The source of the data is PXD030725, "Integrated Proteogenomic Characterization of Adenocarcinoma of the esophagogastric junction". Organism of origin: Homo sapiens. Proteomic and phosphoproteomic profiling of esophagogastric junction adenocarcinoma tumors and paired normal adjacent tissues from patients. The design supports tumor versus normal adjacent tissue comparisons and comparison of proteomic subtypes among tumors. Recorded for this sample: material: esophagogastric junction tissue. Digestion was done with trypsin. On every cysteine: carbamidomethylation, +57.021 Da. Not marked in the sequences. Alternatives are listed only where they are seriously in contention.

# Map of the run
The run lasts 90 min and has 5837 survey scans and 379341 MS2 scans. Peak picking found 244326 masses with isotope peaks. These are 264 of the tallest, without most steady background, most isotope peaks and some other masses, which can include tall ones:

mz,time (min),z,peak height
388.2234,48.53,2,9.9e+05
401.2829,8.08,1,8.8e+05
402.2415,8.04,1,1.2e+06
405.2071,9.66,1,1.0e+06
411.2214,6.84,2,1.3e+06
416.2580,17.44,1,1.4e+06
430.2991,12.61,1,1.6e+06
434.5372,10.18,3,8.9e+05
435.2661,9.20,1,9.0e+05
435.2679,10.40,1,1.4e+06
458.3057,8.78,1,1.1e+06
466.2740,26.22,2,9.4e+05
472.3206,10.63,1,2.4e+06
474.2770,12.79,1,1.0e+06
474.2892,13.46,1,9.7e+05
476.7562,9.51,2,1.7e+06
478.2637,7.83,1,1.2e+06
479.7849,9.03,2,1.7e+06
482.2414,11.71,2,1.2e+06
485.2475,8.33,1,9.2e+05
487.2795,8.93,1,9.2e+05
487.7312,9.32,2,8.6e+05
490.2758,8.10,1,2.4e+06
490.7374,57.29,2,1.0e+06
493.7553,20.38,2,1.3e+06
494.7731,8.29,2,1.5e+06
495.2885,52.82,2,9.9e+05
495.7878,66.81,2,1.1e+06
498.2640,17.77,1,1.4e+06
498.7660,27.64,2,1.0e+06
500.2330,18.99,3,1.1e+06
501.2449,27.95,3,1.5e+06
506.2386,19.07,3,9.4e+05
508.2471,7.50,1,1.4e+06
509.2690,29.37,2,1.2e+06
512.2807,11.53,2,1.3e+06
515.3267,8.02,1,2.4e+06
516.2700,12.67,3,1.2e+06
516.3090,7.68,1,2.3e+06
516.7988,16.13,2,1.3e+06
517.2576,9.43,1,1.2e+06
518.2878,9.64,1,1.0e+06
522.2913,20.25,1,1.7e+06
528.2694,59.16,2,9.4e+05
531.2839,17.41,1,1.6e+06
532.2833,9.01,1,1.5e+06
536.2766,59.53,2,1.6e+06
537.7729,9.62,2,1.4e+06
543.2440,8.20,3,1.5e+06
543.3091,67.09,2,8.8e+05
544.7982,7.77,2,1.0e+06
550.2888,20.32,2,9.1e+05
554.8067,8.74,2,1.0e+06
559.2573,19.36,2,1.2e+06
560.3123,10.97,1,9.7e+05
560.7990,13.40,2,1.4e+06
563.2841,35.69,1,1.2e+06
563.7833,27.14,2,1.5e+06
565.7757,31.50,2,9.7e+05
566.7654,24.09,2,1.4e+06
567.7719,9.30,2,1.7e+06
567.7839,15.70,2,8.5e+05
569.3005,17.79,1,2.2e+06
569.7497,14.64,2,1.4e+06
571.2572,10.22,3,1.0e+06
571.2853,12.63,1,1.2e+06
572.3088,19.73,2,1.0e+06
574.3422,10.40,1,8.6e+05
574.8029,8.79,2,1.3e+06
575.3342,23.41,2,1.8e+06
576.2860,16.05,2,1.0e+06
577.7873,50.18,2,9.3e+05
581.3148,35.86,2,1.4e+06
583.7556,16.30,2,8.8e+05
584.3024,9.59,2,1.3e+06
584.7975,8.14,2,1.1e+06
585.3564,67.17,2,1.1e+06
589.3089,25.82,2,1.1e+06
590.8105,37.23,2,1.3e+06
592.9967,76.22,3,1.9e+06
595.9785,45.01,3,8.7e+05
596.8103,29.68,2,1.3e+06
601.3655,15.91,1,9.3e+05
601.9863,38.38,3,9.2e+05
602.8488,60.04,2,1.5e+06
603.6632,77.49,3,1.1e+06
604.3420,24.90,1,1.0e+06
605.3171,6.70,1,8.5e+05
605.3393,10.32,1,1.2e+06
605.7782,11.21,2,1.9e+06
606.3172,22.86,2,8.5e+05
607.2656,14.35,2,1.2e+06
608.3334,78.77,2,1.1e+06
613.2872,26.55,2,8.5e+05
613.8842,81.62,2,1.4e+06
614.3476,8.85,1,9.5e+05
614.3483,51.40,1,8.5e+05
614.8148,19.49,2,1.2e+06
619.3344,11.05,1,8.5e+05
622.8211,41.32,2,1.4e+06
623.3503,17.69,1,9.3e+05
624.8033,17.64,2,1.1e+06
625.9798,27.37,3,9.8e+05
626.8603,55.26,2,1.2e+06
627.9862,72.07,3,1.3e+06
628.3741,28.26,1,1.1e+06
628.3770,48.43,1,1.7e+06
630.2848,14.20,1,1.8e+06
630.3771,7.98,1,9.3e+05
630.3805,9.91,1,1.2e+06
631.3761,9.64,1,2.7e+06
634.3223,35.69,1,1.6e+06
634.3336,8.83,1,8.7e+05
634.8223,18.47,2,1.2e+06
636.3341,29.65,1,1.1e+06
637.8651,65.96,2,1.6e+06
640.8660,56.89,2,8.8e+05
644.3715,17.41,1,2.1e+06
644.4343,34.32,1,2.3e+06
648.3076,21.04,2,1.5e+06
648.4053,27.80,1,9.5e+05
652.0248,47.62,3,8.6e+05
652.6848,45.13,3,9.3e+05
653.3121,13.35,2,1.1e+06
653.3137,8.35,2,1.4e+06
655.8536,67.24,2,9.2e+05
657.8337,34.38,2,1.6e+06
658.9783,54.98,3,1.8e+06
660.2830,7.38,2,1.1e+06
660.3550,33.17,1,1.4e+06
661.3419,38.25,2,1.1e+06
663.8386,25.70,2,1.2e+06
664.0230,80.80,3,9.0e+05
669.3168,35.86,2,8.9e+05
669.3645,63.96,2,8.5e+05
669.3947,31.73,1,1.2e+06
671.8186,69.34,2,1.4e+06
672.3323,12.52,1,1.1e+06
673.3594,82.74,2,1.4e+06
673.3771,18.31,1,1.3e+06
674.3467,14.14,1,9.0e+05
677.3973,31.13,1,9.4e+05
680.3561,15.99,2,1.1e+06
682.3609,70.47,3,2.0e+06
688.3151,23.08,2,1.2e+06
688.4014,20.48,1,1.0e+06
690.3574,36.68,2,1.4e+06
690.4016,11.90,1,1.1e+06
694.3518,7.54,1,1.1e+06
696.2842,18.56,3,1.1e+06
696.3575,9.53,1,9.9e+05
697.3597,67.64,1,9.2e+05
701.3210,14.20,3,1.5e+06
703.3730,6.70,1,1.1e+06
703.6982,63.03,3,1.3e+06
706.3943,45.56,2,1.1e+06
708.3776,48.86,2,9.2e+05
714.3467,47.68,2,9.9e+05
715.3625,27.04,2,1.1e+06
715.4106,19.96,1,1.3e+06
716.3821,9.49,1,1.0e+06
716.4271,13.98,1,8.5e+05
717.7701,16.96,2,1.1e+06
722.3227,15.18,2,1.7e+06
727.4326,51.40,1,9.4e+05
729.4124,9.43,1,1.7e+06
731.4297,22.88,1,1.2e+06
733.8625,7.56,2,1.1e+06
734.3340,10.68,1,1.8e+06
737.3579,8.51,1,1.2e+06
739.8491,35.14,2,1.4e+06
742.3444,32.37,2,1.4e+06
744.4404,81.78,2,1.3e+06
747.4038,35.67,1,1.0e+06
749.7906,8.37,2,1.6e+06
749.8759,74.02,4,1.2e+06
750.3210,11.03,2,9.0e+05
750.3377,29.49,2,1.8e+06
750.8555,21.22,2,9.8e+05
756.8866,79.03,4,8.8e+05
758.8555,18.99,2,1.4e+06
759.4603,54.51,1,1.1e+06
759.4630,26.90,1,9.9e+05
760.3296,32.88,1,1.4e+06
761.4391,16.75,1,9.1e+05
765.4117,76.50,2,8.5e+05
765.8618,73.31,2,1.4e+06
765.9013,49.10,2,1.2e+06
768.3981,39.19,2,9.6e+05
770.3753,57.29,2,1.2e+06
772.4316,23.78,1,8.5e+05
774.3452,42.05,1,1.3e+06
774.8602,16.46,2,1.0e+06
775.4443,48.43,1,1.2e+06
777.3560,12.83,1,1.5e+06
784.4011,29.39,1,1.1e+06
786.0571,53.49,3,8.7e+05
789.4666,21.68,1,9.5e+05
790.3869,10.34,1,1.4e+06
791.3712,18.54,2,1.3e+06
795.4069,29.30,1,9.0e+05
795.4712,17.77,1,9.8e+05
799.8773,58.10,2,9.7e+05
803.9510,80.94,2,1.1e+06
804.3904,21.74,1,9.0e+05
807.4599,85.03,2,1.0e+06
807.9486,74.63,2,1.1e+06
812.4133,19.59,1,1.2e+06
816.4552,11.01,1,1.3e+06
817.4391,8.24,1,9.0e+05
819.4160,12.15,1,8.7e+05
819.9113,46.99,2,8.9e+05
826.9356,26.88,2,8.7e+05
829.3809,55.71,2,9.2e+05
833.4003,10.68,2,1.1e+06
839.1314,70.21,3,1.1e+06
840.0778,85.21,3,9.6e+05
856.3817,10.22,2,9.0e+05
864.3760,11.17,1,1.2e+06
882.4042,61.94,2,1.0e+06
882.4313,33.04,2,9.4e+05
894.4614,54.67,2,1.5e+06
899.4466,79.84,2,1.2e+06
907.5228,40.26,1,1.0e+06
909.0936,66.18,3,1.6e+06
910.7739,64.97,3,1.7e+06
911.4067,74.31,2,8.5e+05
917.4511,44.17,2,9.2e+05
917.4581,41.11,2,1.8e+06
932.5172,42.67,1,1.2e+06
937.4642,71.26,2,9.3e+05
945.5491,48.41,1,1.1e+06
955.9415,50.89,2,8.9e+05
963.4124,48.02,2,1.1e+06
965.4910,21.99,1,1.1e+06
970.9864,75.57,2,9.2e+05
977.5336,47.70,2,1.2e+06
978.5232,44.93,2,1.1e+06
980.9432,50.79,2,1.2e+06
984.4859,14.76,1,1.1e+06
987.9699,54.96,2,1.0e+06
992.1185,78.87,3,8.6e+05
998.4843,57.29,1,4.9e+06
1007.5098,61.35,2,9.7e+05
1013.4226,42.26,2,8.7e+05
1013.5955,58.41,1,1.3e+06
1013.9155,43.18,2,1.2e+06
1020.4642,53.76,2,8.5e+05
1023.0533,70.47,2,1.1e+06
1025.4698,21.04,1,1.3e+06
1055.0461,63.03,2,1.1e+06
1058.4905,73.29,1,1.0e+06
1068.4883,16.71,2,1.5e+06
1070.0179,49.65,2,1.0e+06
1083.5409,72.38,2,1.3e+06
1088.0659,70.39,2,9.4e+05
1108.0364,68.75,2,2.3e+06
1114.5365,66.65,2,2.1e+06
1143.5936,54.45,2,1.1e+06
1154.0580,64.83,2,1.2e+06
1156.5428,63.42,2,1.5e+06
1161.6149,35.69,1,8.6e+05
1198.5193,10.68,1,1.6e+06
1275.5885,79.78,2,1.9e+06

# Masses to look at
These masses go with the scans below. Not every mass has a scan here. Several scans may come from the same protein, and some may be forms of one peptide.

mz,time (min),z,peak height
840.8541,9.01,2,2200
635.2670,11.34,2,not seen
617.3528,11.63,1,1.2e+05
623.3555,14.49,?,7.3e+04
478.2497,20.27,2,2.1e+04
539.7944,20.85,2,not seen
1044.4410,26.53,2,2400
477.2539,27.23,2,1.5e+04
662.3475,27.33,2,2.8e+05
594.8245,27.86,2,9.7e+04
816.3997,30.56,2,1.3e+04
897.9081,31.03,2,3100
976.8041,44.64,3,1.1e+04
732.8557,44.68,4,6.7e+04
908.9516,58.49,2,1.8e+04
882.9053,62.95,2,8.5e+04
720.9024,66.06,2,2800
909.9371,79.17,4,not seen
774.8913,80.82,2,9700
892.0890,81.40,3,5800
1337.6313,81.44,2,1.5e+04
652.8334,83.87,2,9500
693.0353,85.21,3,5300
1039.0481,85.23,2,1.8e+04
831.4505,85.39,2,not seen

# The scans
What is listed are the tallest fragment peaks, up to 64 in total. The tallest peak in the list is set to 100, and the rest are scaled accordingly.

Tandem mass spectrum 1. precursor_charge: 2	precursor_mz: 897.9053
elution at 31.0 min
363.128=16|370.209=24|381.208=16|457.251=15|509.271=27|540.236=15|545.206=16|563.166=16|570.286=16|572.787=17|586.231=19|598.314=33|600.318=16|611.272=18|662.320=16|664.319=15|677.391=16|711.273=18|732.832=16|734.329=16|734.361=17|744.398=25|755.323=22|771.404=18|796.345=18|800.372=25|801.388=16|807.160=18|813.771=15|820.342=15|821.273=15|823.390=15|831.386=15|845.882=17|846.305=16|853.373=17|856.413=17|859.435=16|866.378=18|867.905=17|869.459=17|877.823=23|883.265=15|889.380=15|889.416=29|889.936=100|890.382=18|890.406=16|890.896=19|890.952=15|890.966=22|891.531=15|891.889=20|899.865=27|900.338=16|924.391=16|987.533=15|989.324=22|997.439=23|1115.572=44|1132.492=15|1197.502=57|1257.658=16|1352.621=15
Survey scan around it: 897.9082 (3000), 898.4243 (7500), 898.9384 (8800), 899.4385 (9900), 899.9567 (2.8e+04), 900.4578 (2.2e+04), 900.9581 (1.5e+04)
Top candidate: GLQVEASDTCAQCLSR (90%)
From: Bridge-like lipid transfer protein family member 2 (BLTP2, Q14667)
Peak assignments: {"734.36": "y6", "1197.50": "y10", "598.31": "b6", "800.37": "b8", "1132.49": "b11", "381.21": "b4-17", "509.27": "b5-18", "889.38": "p-17^2+"}

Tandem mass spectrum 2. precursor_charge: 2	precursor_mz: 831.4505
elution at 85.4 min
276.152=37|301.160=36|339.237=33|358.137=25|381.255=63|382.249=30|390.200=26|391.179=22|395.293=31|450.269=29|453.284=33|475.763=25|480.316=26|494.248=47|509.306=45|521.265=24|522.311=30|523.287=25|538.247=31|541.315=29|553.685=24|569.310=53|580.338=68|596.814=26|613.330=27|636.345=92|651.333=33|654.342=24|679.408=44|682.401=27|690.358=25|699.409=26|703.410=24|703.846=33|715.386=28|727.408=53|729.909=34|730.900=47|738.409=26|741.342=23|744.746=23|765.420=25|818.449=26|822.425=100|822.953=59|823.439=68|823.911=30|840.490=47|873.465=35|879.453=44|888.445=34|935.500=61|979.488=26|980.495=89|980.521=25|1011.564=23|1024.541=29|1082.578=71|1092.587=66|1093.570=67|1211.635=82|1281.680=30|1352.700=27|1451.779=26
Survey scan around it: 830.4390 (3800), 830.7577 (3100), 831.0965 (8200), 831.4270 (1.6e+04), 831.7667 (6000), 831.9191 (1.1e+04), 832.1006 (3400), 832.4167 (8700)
Top candidate: PLVAAQFLWNALYR (99%)
From: Protein-lysine N-trimethyltransferase SMYD5 (SMYD5, Q6GMV2)
Peak assignments: {"522.31": "y4", "636.35": "y5", "822.43": "y6", "935.50": "y7", "1082.58": "y8", "1281.68": "y10", "1352.70": "y11", "1451.78": "y12", "381.26": "b4", "580.34": "b6", "727.41": "b7", "840.49": "b8", "1211.64": "b11", "822.95": "p-17^2+"}

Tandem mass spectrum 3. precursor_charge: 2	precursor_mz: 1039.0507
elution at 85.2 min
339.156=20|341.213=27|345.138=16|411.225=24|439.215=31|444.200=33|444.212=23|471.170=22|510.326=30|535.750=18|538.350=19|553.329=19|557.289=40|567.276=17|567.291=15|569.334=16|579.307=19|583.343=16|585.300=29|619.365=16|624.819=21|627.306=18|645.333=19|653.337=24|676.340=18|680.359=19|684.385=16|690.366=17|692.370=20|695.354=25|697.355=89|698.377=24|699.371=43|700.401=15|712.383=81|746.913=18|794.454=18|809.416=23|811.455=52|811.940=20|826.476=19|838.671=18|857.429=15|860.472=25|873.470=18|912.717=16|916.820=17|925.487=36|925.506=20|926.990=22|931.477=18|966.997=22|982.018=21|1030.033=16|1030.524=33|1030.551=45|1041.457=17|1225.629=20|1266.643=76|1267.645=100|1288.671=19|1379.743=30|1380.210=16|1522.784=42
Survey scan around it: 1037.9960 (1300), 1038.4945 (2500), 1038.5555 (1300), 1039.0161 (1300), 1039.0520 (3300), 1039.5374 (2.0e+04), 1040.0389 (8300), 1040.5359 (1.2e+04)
Top candidate: EVEVQLLPELEEMILHR (90%)
From: Bridge-like lipid transfer protein family member 2 (BLTP2, Q14667)
Peak assignments: {"538.35": "y4", "1266.64": "y10", "1379.74": "y11", "690.37": "y11^2+", "746.91": "y12^2+", "860.47": "y14^2+", "585.30": "b5", "698.38": "b6", "811.46": "b7", "624.82": "y10-18^2+", "439.22": "b4-18", "567.28": "b5-18", "680.36": "b6-18", "557.29": "a5", "1030.03": "p-18^2+", "1030.55": "p-17^2+", "1267.65": "y10 iso1"}

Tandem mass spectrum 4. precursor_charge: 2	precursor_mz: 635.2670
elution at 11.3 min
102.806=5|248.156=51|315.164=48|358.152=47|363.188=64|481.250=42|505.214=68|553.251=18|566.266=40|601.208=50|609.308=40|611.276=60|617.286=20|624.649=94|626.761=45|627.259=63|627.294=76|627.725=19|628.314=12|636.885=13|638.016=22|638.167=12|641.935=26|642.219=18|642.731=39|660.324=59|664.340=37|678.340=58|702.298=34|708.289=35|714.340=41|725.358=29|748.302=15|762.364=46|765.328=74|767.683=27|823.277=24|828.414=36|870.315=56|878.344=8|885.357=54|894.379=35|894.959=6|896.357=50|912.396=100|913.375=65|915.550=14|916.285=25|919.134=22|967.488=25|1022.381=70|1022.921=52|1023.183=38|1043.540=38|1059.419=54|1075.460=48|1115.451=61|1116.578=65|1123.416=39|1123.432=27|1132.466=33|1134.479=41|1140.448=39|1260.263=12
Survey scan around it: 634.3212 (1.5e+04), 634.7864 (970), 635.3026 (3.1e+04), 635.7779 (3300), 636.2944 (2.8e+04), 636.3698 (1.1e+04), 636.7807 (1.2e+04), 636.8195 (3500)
Top candidate: HGYFGANCDTK (99%)
From: Scavenger receptor class F member 2 (SCARF2, Q96GP6)
Peak assignments: {"248.16": "y2", "363.19": "y3", "708.29": "y6", "765.33": "y7", "912.40": "y8", "1075.46": "y9", "1132.47": "y10", "358.15": "b3", "505.21": "b4", "1022.38": "b9", "1123.43": "b10", "748.30": "y7-17", "894.38": "y8-18", "1115.45": "y10-17", "626.76": "p-17^2+", "627.26": "p-17^2+ iso1"}

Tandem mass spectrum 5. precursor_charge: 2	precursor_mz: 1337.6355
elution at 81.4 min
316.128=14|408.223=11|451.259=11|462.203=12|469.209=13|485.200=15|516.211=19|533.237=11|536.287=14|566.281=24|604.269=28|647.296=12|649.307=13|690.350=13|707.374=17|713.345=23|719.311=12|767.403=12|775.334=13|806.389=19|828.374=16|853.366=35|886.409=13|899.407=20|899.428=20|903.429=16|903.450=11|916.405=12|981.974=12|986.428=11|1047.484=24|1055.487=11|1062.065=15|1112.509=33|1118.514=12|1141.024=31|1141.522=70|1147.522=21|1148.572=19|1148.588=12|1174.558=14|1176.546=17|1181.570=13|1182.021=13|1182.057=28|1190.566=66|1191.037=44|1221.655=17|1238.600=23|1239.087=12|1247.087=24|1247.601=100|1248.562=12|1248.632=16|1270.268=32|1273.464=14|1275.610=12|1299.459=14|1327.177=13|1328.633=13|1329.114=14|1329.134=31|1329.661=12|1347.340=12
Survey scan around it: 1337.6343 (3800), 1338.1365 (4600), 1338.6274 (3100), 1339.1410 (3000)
Top candidate: FENAAAGNKPEAVEVTFADFDGVLY (99%)
From: Actin-related protein 2/3 complex subunit 2 (ARPC2, O15144)
Peak assignments: {"451.26": "y4", "566.28": "y5", "713.35": "y6", "828.37": "y7", "899.41": "y8", "1147.52": "y10", "462.20": "b4", "533.24": "b5", "604.27": "b6", "775.33": "b8", "903.43": "b9", "1112.51": "b21^2+", "1141.02": "b22^2+", "1190.57": "b23^2+", "1247.09": "b24^2+", "516.21": "b5-17", "886.41": "b9-17", "806.39": "b16-17^2+", "1181.57": "b23-18^2+", "1182.06": "b23-17^2+", "1238.60": "b24-17^2+", "1328.63": "p-18^2+", "1329.11": "p-17^2+", "1141.52": "b22^2+ iso1", "1329.13": "p-18^2+ iso1"}

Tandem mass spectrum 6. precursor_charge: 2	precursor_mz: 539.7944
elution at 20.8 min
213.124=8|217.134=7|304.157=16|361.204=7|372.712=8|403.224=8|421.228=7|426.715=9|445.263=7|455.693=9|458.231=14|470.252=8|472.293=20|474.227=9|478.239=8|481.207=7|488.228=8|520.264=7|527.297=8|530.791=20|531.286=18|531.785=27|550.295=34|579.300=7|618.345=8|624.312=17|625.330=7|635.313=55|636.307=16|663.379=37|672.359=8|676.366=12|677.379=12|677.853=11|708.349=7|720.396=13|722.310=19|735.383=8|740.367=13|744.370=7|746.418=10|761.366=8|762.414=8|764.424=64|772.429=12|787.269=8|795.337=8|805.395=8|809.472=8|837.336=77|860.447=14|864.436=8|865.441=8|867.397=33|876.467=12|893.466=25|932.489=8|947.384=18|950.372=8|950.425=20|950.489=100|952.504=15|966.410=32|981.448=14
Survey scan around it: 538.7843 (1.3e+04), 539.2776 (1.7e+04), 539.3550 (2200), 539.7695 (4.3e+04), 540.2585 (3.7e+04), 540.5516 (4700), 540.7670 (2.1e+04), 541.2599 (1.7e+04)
Top candidate: KGETIFVER (99%)
From: Protein-lysine N-trimethyltransferase SMYD5 (SMYD5, Q6GMV2)
Peak assignments: {"304.16": "y2", "403.22": "y3", "550.30": "y4", "663.38": "y5", "764.42": "y6", "893.47": "y7", "950.49": "y8", "676.37": "b6", "746.42": "y6-18", "530.79": "p-18^2+", "531.29": "p-17^2+"}

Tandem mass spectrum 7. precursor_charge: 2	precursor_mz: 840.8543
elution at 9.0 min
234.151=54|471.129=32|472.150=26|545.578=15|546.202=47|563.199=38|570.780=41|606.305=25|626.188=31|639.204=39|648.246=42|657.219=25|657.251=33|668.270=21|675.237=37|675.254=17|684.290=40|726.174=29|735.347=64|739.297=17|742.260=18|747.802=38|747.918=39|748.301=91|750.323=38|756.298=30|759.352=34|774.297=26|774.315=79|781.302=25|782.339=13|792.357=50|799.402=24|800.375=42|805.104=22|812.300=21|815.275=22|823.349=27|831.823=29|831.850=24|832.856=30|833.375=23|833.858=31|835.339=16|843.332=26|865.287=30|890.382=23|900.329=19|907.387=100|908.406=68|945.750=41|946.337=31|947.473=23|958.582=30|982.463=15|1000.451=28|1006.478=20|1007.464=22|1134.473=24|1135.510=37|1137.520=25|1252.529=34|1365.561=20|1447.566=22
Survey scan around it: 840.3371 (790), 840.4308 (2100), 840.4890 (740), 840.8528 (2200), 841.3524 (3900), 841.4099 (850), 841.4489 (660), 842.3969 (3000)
Top candidate: SVEDDEVGDEEDKSK (99%)
From: Bridge-like lipid transfer protein family member 2 (BLTP2, Q14667)
Peak assignments: {"606.31": "y5", "735.35": "y6", "907.39": "y8", "1006.48": "y9", "1135.51": "y10", "1365.56": "y12", "747.80": "y13^2+", "546.20": "b5", "675.25": "b6", "774.32": "b7", "1447.57": "b13", "890.38": "y8-17", "739.30": "y13-17^2+", "756.30": "b7-18", "831.85": "p-18^2+"}

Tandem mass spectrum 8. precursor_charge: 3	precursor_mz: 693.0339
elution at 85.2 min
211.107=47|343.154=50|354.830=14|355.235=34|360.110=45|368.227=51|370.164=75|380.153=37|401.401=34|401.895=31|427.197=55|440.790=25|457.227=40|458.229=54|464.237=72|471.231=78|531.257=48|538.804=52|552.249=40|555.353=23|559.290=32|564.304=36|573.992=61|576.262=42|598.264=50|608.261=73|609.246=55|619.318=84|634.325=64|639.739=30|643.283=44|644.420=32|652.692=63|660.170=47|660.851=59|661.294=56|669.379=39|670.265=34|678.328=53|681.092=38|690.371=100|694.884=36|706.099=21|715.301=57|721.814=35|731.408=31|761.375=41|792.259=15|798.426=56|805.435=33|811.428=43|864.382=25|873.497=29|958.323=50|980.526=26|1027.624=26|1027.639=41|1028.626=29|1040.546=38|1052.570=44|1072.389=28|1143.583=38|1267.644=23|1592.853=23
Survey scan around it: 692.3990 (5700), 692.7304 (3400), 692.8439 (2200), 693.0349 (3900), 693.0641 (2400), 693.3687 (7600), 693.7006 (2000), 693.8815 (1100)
Top candidate: EVEVQLLPELEEMILHR (90%)
From: Bridge-like lipid transfer protein family member 2 (BLTP2, Q14667)
Peak assignments: {"669.38": "y5", "798.43": "y6", "464.24": "y7^2+", "1040.55": "y8", "690.37": "y11^2+", "457.23": "b4", "211.11": "b2-18"}

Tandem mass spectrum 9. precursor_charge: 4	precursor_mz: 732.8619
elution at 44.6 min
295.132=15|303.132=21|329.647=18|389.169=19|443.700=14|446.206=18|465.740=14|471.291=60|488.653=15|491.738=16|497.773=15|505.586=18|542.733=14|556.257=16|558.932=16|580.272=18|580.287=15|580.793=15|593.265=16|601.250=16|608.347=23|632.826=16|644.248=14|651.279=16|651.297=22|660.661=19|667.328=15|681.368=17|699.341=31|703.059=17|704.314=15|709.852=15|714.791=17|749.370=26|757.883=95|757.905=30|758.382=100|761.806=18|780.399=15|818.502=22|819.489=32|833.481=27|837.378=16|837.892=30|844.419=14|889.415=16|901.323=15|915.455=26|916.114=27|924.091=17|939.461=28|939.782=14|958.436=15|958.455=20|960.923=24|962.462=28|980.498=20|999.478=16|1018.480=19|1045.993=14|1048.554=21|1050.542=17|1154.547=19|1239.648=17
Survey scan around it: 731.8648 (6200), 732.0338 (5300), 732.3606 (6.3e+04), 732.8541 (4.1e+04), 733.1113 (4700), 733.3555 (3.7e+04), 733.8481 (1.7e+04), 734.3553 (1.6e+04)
Top candidate: LAATEQYHQVLCPGPSQDDPLHPLNK (90%)
From: Protein-lysine N-trimethyltransferase SMYD5 (SMYD5, Q6GMV2)
Peak assignments: {"471.29": "y4", "608.35": "y5", "818.50": "y7", "1048.55": "y9", "757.88": "y14^2+", "505.59": "y14^3+", "837.89": "y15^2+", "558.93": "y15^3+", "915.46": "y24^3+", "580.29": "y10-17^2+", "749.37": "y14-17^2+", "999.48": "y18-17^2+", "699.34": "b12-17^2+", "580.79": "y10-17^2+ iso1", "758.38": "y14^2+ iso1"}

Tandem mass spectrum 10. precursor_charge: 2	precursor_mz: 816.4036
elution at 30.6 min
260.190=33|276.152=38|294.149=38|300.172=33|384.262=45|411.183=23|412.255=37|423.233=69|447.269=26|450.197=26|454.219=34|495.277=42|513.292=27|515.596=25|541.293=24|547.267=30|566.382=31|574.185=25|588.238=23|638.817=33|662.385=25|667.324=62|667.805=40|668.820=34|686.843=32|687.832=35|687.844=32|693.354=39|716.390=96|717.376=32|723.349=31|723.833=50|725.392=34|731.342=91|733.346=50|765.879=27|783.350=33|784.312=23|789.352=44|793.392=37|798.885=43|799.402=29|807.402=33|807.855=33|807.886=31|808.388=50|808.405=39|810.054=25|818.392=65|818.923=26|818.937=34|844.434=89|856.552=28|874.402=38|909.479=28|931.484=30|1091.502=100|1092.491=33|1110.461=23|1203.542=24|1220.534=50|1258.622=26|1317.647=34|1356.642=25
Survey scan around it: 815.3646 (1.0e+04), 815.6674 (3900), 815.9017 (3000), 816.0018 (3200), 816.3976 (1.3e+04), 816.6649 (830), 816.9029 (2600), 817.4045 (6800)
Top candidate: GIQIECSQGHVFTR (99%)
From: Bridge-like lipid transfer protein family member 2 (BLTP2, Q14667)
Peak assignments: {"423.23": "y3", "716.39": "y6", "844.43": "y7", "931.48": "y8", "1091.50": "y9", "1220.53": "y10", "667.32": "y11^2+", "731.34": "y12^2+", "412.26": "b4", "541.29": "b5", "1356.64": "b12", "1203.54": "y10-17", "1092.49": "b10-18", "384.26": "a4", "807.40": "p-18^2+", "807.89": "p-17^2+", "808.39": "p-17^2+ iso1"}

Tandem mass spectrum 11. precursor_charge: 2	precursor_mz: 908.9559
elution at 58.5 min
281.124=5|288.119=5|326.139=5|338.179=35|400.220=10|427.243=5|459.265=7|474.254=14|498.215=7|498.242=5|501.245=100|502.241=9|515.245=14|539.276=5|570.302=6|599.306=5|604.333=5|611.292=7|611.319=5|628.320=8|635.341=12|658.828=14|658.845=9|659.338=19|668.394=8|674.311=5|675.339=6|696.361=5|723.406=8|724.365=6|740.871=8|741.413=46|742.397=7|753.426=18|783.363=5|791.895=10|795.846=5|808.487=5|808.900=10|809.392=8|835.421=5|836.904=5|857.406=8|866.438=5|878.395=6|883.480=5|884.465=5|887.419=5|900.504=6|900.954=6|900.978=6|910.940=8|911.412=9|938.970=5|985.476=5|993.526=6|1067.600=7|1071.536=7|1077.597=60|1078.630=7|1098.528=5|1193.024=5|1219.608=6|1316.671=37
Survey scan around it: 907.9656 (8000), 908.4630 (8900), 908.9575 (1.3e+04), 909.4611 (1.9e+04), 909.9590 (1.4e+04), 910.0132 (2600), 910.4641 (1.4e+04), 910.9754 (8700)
Top candidate: SIHYPPETASIMLMAR (90%)
From: Protein-lysine N-trimethyltransferase SMYD5 (SMYD5, Q6GMV2)
Peak assignments: {"993.53": "y9", "1219.61": "y11", "1316.67": "y12", "658.85": "y12^2+", "808.90": "y14^2+", "338.18": "b3", "501.25": "b4", "599.31": "int. PETASI"}

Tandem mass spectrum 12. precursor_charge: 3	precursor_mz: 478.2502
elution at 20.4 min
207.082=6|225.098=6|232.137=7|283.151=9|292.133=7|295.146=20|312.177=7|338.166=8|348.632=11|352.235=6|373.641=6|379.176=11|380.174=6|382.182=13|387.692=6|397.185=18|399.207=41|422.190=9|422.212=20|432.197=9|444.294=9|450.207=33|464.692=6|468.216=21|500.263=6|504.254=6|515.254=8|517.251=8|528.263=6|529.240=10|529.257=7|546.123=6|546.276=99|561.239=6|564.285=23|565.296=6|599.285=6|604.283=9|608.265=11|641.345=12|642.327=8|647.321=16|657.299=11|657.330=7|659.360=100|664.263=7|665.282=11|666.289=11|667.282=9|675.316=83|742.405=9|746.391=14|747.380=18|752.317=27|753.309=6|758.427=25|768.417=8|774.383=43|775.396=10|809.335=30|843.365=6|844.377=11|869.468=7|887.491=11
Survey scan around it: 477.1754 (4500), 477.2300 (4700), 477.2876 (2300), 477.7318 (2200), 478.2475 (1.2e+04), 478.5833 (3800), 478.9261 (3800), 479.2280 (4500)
Top candidate: no reliable match

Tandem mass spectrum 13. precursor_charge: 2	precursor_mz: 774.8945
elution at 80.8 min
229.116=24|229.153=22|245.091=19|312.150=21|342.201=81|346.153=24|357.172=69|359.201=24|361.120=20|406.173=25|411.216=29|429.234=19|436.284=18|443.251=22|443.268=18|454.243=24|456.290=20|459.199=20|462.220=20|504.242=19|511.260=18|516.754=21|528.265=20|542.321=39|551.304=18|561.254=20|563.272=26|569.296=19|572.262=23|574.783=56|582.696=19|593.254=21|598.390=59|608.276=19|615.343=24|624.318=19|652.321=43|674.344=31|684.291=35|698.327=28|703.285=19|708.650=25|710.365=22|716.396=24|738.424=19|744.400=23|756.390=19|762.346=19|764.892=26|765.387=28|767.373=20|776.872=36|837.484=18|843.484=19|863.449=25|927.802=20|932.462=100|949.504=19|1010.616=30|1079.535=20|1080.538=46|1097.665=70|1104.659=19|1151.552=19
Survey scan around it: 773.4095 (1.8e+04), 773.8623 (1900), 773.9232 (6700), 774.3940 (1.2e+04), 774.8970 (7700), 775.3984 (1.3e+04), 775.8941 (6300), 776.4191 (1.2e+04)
Top candidate: LDAGLFVLQHICY (70%)
From: Beta-catenin-like protein 1 (CTNNBL1, Q8WYA6), if the peptide is right
Peak assignments: {"932.46": "y7", "1079.54": "y8", "229.12": "b2", "357.17": "b4", "716.40": "b7", "703.29": "y5-17", "652.32": "y11-17^2+"}

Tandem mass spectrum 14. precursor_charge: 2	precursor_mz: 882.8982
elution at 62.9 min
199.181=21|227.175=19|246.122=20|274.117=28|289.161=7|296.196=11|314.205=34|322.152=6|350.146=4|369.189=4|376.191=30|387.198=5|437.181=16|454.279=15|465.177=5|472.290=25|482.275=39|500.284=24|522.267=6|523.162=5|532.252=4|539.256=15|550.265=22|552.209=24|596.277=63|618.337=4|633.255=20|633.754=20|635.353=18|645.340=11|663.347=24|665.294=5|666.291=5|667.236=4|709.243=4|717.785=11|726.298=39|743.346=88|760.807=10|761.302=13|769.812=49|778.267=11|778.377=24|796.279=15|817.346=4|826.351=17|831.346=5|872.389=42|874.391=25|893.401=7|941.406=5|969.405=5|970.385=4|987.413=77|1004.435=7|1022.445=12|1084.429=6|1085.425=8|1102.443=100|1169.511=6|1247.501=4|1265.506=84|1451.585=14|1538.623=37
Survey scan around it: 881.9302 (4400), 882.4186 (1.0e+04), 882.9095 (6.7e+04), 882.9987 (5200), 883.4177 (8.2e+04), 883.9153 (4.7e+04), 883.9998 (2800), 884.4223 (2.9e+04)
Top candidate: LISWYDNEFGYSNR isolated at M+1 (90%)
From: Glyceraldehyde-3-phosphate dehydrogenase (GAPDH, P04406)
Peak assignments: {"289.16": "y2", "376.19": "y3", "539.26": "y4", "596.28": "y5", "743.35": "y6", "872.39": "y7", "227.18": "b2", "314.21": "b3", "500.28": "b4", "663.35": "b5", "778.38": "b6", "969.41": "y8-17", "1084.43": "y9-17", "1247.50": "y10-17", "760.81": "y12-17^2+", "817.35": "y13-17^2+", "296.20": "b3-18", "482.28": "b4-18", "645.34": "b5-18", "1004.44": "b8-17", "199.18": "a2", "472.29": "a4", "635.35": "a5", "437.18": "int. SWY", "465.18": "int. WYD", "550.27": "int. ISWY", "552.21": "int. SWYD", "761.30": "y12-17^2+ iso1", "1085.43": "y9-17 iso1"}

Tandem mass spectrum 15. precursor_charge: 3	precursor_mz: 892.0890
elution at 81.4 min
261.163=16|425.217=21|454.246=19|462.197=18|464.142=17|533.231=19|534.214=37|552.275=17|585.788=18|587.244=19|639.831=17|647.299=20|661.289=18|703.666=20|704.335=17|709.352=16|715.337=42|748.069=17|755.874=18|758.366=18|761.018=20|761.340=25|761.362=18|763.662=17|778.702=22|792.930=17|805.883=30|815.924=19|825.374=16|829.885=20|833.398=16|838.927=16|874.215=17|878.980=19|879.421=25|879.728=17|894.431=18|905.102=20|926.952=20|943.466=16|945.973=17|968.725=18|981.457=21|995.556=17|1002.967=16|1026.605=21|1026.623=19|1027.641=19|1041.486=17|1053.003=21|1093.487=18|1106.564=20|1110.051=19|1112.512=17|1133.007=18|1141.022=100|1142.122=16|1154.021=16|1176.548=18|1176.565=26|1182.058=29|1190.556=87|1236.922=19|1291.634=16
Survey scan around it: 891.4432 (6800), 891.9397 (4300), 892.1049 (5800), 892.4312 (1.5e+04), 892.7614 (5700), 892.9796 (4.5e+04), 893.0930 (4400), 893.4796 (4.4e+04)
The same neutral mass as scan 5, at another charge and at about the same time. The peaks in common include that scan's b4, b5, b21^2+, b22^2+ and b23^2+.
Top candidate: FENAAAGNKPEAVEVTFADFDGVLY (60%)
From: Actin-related protein 2/3 complex subunit 2 (ARPC2, O15144), if the peptide is right
Peak assignments: {"462.20": "b4", "533.23": "b5", "661.29": "b7", "981.46": "b19^2+", "1112.51": "b21^2+", "1141.02": "b22^2+", "1190.56": "b23^2+", "587.24": "b6-17", "805.88": "b16-18^2+", "879.42": "b17-18^2+", "1182.06": "b23-17^2+"}

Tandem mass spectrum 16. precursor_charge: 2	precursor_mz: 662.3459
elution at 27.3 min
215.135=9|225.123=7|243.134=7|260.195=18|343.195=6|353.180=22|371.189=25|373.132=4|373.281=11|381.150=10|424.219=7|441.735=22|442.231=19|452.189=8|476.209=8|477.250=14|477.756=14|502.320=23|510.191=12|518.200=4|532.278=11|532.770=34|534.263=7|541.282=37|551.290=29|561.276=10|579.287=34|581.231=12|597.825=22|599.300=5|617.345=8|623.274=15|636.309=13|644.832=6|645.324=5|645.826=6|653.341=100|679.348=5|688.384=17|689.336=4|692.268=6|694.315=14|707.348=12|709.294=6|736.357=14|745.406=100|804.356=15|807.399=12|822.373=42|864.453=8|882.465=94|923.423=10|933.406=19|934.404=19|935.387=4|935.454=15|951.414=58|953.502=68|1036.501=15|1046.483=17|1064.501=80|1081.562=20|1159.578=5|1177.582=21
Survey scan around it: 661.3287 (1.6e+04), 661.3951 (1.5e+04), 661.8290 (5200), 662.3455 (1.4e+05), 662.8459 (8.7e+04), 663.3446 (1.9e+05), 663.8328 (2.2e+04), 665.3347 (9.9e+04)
Top candidate: ELQAHGADELLK (99%)
From: Actin-related protein 2/3 complex subunit 2 (ARPC2, O15144)
Peak assignments: {"260.20": "y2", "373.28": "y3", "502.32": "y4", "617.35": "y5", "688.38": "y6", "745.41": "y7", "882.47": "y8", "441.74": "y8^2+", "953.50": "y9", "477.25": "y9^2+", "1081.56": "y10", "541.28": "y10^2+", "597.83": "y11^2+", "243.13": "b2", "371.19": "b3", "442.23": "b4", "579.29": "b5", "636.31": "b6", "707.35": "b7", "822.37": "b8", "951.41": "b9", "476.21": "b9^2+", "1064.50": "b10", "1177.58": "b11", "864.45": "y8-18", "532.28": "y10-18^2+", "532.77": "y10-17^2+", "225.12": "b2-18", "353.18": "b3-18", "424.22": "b4-18", "561.28": "b5-18", "689.34": "b7-18", "804.36": "b8-18", "933.41": "b9-18", "1046.48": "b10-18", "1159.58": "b11-18", "215.14": "a2", "343.20": "a3", "551.29": "a5", "679.35": "a7", "923.42": "a9", "1036.50": "a10", "653.34": "p-18^2+", "373.13": "int. GADE", "381.15": "int. HGAD", "477.76": "y9^2+ iso1", "934.40": "b9-18 iso1"}

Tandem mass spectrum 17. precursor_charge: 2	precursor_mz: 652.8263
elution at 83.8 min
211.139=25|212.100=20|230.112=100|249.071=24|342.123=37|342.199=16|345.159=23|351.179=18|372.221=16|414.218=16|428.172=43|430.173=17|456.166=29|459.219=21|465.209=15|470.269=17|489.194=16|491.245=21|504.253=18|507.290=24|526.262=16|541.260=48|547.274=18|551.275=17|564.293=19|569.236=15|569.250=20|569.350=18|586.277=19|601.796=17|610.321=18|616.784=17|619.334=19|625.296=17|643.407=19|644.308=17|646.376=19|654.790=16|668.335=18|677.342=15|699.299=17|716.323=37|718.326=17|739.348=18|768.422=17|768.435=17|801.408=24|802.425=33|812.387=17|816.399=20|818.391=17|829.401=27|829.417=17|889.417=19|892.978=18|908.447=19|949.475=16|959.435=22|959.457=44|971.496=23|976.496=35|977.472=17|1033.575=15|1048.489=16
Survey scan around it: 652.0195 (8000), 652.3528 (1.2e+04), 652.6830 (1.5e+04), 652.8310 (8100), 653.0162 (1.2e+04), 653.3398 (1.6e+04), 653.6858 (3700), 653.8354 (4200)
Top candidate: PDENIFLFVPN (99%)
From: CDP-diacylglycerol--inositol 3-phosphatidyltransferase (CDIPT, O14735)
Peak assignments: {"230.11": "y2", "342.12": "b3", "456.17": "b4", "569.25": "b5", "716.32": "b6", "829.40": "b7", "212.10": "y2-18", "459.22": "y4-17", "699.30": "b6-17", "812.39": "b7-17", "959.46": "b8-17", "428.17": "a4", "541.26": "a5", "801.41": "a7", "644.31": "p-17^2+", "507.29": "int. FLFV"}

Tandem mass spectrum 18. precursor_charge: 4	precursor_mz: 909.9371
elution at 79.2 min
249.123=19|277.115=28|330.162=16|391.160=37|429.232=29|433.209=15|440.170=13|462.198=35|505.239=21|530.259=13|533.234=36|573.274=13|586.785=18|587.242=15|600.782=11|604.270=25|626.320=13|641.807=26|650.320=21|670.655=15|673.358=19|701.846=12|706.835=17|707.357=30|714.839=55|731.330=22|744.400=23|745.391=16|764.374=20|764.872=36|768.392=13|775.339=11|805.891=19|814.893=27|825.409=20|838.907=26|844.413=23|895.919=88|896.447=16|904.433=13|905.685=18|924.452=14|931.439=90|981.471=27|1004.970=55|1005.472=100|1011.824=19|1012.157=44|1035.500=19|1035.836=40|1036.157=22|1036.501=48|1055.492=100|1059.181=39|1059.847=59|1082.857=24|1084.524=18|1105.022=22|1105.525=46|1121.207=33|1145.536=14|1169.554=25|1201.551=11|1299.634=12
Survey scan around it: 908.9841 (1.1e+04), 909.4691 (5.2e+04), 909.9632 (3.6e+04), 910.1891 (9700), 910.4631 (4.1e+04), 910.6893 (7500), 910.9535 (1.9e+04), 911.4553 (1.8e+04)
Against scan 5, this peptide measures about 962.46 Da heavier. Shared peaks include that scan's b4, b5, b6 and b8.
Top candidate: FENAAAGNKPEAVEVTFADFDGVLYHISNPNGDK (99%)
From: Actin-related protein 2/3 complex subunit 2 (ARPC2, O15144)
Peak assignments: {"433.21": "y4", "530.26": "y5", "731.33": "y7", "844.41": "y8", "981.47": "y9", "707.36": "y13^2+", "764.87": "y14^2+", "895.92": "y16^2+", "931.44": "y17^2+", "1004.97": "y18^2+", "1055.49": "y19^2+", "1105.02": "y20^2+", "1169.55": "y21^2+", "1011.82": "y28^3+", "1035.50": "y29^3+", "1059.18": "y30^3+", "1082.86": "y31^3+", "277.12": "b2", "391.16": "b3", "462.20": "b4", "533.23": "b5", "604.27": "b6", "775.34": "b8", "600.78": "b12^2+", "1299.63": "b13", "650.32": "b13^2+", "714.84": "b14^2+", "764.37": "b15^2+", "814.89": "b16^2+", "1036.50": "b29^3+", "587.24": "b6-17", "641.81": "b13-17^2+", "805.89": "b16-18^2+", "249.12": "a2", "505.24": "a5", "905.69": "p-17^4+", "330.16": "int. EVT", "429.23": "int. VEVT", "1005.47": "y18^2+ iso1", "1012.16": "y28^3+ iso1", "1035.84": "y29^3+ iso1", "1105.53": "y20^2+ iso1"}

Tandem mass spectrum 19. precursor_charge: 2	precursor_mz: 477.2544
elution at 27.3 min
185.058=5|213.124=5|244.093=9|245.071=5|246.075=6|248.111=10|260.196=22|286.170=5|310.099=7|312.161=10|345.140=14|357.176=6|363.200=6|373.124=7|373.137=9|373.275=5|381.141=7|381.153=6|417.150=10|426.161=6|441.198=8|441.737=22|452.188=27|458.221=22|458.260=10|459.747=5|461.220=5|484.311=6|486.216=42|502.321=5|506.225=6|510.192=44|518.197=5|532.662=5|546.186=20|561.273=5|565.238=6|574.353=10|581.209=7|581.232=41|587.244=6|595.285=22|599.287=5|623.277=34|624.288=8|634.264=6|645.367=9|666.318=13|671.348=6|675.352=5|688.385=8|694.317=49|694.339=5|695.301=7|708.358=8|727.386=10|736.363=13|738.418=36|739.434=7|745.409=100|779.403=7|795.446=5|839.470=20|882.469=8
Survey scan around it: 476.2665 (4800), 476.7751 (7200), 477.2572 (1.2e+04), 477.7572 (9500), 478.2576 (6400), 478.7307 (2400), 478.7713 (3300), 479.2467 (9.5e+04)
Relative to scan 16, this peptide measures about 370.18 Da lighter. Recurring here: that scan's y2, y3, y4, y6, y7, y8 and y8^2+. Moved by the same mass: scan 16's b8 to 452.19 (b5 here), b9 to 581.23 (b6 here), b10 to 694.32 (b7 here).
Top candidate: AHGADELLK (99%)
From: Actin-related protein 2/3 complex subunit 2 (ARPC2, O15144)
Peak assignments: {"260.20": "y2", "373.28": "y3", "502.32": "y4", "688.39": "y6", "745.41": "y7", "882.47": "y8", "441.74": "y8^2+", "452.19": "b5", "581.23": "b6", "694.32": "b7", "484.31": "y4-18", "727.39": "y7-18", "248.11": "b3-18", "666.32": "a7", "244.09": "int. GAD", "373.14": "int. GADE", "381.15": "int. HGAD"}

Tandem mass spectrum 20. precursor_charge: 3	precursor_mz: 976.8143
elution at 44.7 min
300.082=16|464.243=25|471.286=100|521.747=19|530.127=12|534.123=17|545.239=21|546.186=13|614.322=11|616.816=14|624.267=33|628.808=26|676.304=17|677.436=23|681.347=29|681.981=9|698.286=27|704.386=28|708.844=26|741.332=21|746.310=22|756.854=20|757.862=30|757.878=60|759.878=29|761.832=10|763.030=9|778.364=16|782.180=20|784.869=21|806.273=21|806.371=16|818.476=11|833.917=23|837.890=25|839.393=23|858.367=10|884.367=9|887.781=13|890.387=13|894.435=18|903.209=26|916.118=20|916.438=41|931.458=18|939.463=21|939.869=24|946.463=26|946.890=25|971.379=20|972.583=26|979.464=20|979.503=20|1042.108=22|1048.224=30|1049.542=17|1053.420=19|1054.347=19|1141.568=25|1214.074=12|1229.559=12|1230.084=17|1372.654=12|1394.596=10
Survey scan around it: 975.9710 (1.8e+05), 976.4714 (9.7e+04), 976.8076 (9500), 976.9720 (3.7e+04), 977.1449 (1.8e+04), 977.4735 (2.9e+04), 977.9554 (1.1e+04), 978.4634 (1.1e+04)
The same neutral mass as scan 9, at another charge and at about the same time. The peaks in common include that scan's y4, y14^2+ and y15^2+.
Top candidate: LAATEQYHQVLCPGPSQDDPLHPLNK (90%)
From: Protein-lysine N-trimethyltransferase SMYD5 (SMYD5, Q6GMV2)
Peak assignments: {"471.29": "y4", "818.48": "y7", "757.88": "y14^2+", "837.89": "y15^2+", "894.44": "y16^2+", "1372.65": "y24^2+", "614.32": "b6", "521.75": "b9^2+", "1141.57": "b10", "784.87": "b14^2+", "1229.56": "b22^2+"}

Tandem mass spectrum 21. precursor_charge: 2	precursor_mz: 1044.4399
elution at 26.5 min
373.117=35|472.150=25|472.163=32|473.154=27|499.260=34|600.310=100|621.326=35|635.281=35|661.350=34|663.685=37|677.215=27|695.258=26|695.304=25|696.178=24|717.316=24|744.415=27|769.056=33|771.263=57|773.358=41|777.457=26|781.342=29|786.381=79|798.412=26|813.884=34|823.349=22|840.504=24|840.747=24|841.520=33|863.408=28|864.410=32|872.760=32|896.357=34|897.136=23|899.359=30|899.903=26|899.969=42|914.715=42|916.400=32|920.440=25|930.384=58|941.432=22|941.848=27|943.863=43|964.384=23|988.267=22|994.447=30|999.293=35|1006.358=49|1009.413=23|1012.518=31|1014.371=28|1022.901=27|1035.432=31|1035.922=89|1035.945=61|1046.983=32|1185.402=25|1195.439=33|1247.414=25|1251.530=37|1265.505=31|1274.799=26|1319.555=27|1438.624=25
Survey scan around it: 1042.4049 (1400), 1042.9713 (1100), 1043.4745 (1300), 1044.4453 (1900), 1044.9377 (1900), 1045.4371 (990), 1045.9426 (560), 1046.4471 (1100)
Top candidate: CQ[-17.0265]EAQNGSESEVWTHQSK (20%) / CQEAQN[-17.0265]GSESEVWTHQSK (15%) / CQEAQ[-17.0265]NGSESEVWTHQSK (5%)
The peaks do not settle the modification site.
From: Protein SGT1 homolog (SUGT1, Q9Y2Z0), if the peptide is right
Peak assignments (first sequence): {"499.26": "y4", "600.31": "y5", "786.38": "y6", "472.15": "b4", "771.26": "b7", "899.90": "y16-18^2+", "1185.40": "b11-18", "373.12": "a3", "1035.43": "p-18^2+", "1035.92": "p-17^2+"}

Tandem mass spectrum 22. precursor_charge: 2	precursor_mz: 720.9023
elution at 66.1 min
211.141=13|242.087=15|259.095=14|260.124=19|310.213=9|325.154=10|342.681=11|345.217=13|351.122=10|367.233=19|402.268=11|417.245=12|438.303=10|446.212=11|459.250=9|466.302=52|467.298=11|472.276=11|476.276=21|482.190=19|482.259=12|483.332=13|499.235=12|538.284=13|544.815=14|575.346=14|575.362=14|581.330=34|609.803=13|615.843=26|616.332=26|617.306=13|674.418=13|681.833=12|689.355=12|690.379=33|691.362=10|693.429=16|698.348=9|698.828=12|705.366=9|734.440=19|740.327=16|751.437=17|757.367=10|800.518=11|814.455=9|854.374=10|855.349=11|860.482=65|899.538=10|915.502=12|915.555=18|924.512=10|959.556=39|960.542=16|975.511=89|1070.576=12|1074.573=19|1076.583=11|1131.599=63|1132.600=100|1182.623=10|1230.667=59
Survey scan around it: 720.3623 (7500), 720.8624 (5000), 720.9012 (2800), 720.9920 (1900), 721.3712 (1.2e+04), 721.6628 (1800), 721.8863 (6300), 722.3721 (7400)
Top candidate: LPPGVDRMRLER isolated at M+2 (99%)
From: Dematin (DMTN, Q08495)
Peak assignments: {"417.25": "y3", "860.48": "y6", "975.51": "y7", "1074.57": "y8", "1131.60": "y9", "211.14": "b2", "1132.60": "y9 iso1"}

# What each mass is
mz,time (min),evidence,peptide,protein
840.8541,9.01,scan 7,SVEDDEVGDEEDKSK,BLTP2
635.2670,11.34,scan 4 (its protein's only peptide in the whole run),HGYFGANCDTK,SCARF2 (rests on one peptide)
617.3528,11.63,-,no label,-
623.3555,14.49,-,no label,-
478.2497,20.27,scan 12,no label,-
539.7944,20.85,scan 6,KGETIFVER,SMYD5
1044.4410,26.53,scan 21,CQ[-17.0265]EAQNGSESEVWTHQSK (only a guess),"SUGT1, if the peptide is right"
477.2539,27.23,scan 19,AHGADELLK,ARPC2
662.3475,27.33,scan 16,ELQAHGADELLK,ARPC2
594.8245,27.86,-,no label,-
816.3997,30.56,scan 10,GIQIECSQGHVFTR,BLTP2
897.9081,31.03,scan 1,GLQVEASDTCAQCLSR,BLTP2
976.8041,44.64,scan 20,LAATEQYHQVLCPGPSQDDPLHPLNK,SMYD5
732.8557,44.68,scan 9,LAATEQYHQVLCPGPSQDDPLHPLNK,SMYD5
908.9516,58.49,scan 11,SIHYPPETASIMLMAR,SMYD5
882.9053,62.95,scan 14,LISWYDNEFGYSNR isolated at M+1,GAPDH
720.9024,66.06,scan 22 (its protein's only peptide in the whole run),LPPGVDRMRLER isolated at M+2,DMTN (rests on one peptide)
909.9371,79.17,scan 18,FENAAAGNKPEAVEVTFADFDGVLYHISNPNGDK,ARPC2
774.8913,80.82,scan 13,LDAGLFVLQHICY (uncertain),"CTNNBL1, if the peptide is right"
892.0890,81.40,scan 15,FENAAAGNKPEAVEVTFADFDGVLY (uncertain),"ARPC2, if the peptide is right"
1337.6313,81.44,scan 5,FENAAAGNKPEAVEVTFADFDGVLY,ARPC2
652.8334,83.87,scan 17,PDENIFLFVPN,CDIPT
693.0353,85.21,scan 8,EVEVQLLPELEEMILHR,BLTP2
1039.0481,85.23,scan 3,EVEVQLLPELEEMILHR,BLTP2
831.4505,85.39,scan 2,PLVAAQFLWNALYR,SMYD5

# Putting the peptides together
- Scans 1, 3, 7, 8 and 10: 4 peptides of Bridge-like lipid transfer protein family member 2 (BLTP2, Q14667). These scans cover residues 529-544, 787-803, 1344-1357 and 2034-2048 of its 2235 residues.
- Scans 2, 6, 9, 11 and 20: 4 peptides of Protein-lysine N-trimethyltransferase SMYD5 (SMYD5, Q6GMV2). These scans cover residues 44-66, 125-150 and 157-172 of its 418 residues.
- Scans 5, 16, 18 and 19: 4 peptides of Actin-related protein 2/3 complex subunit 2 (ARPC2, O15144). These scans cover residues 19-52 and 66-77 of its 300 residues. Scan 15 may belong here too.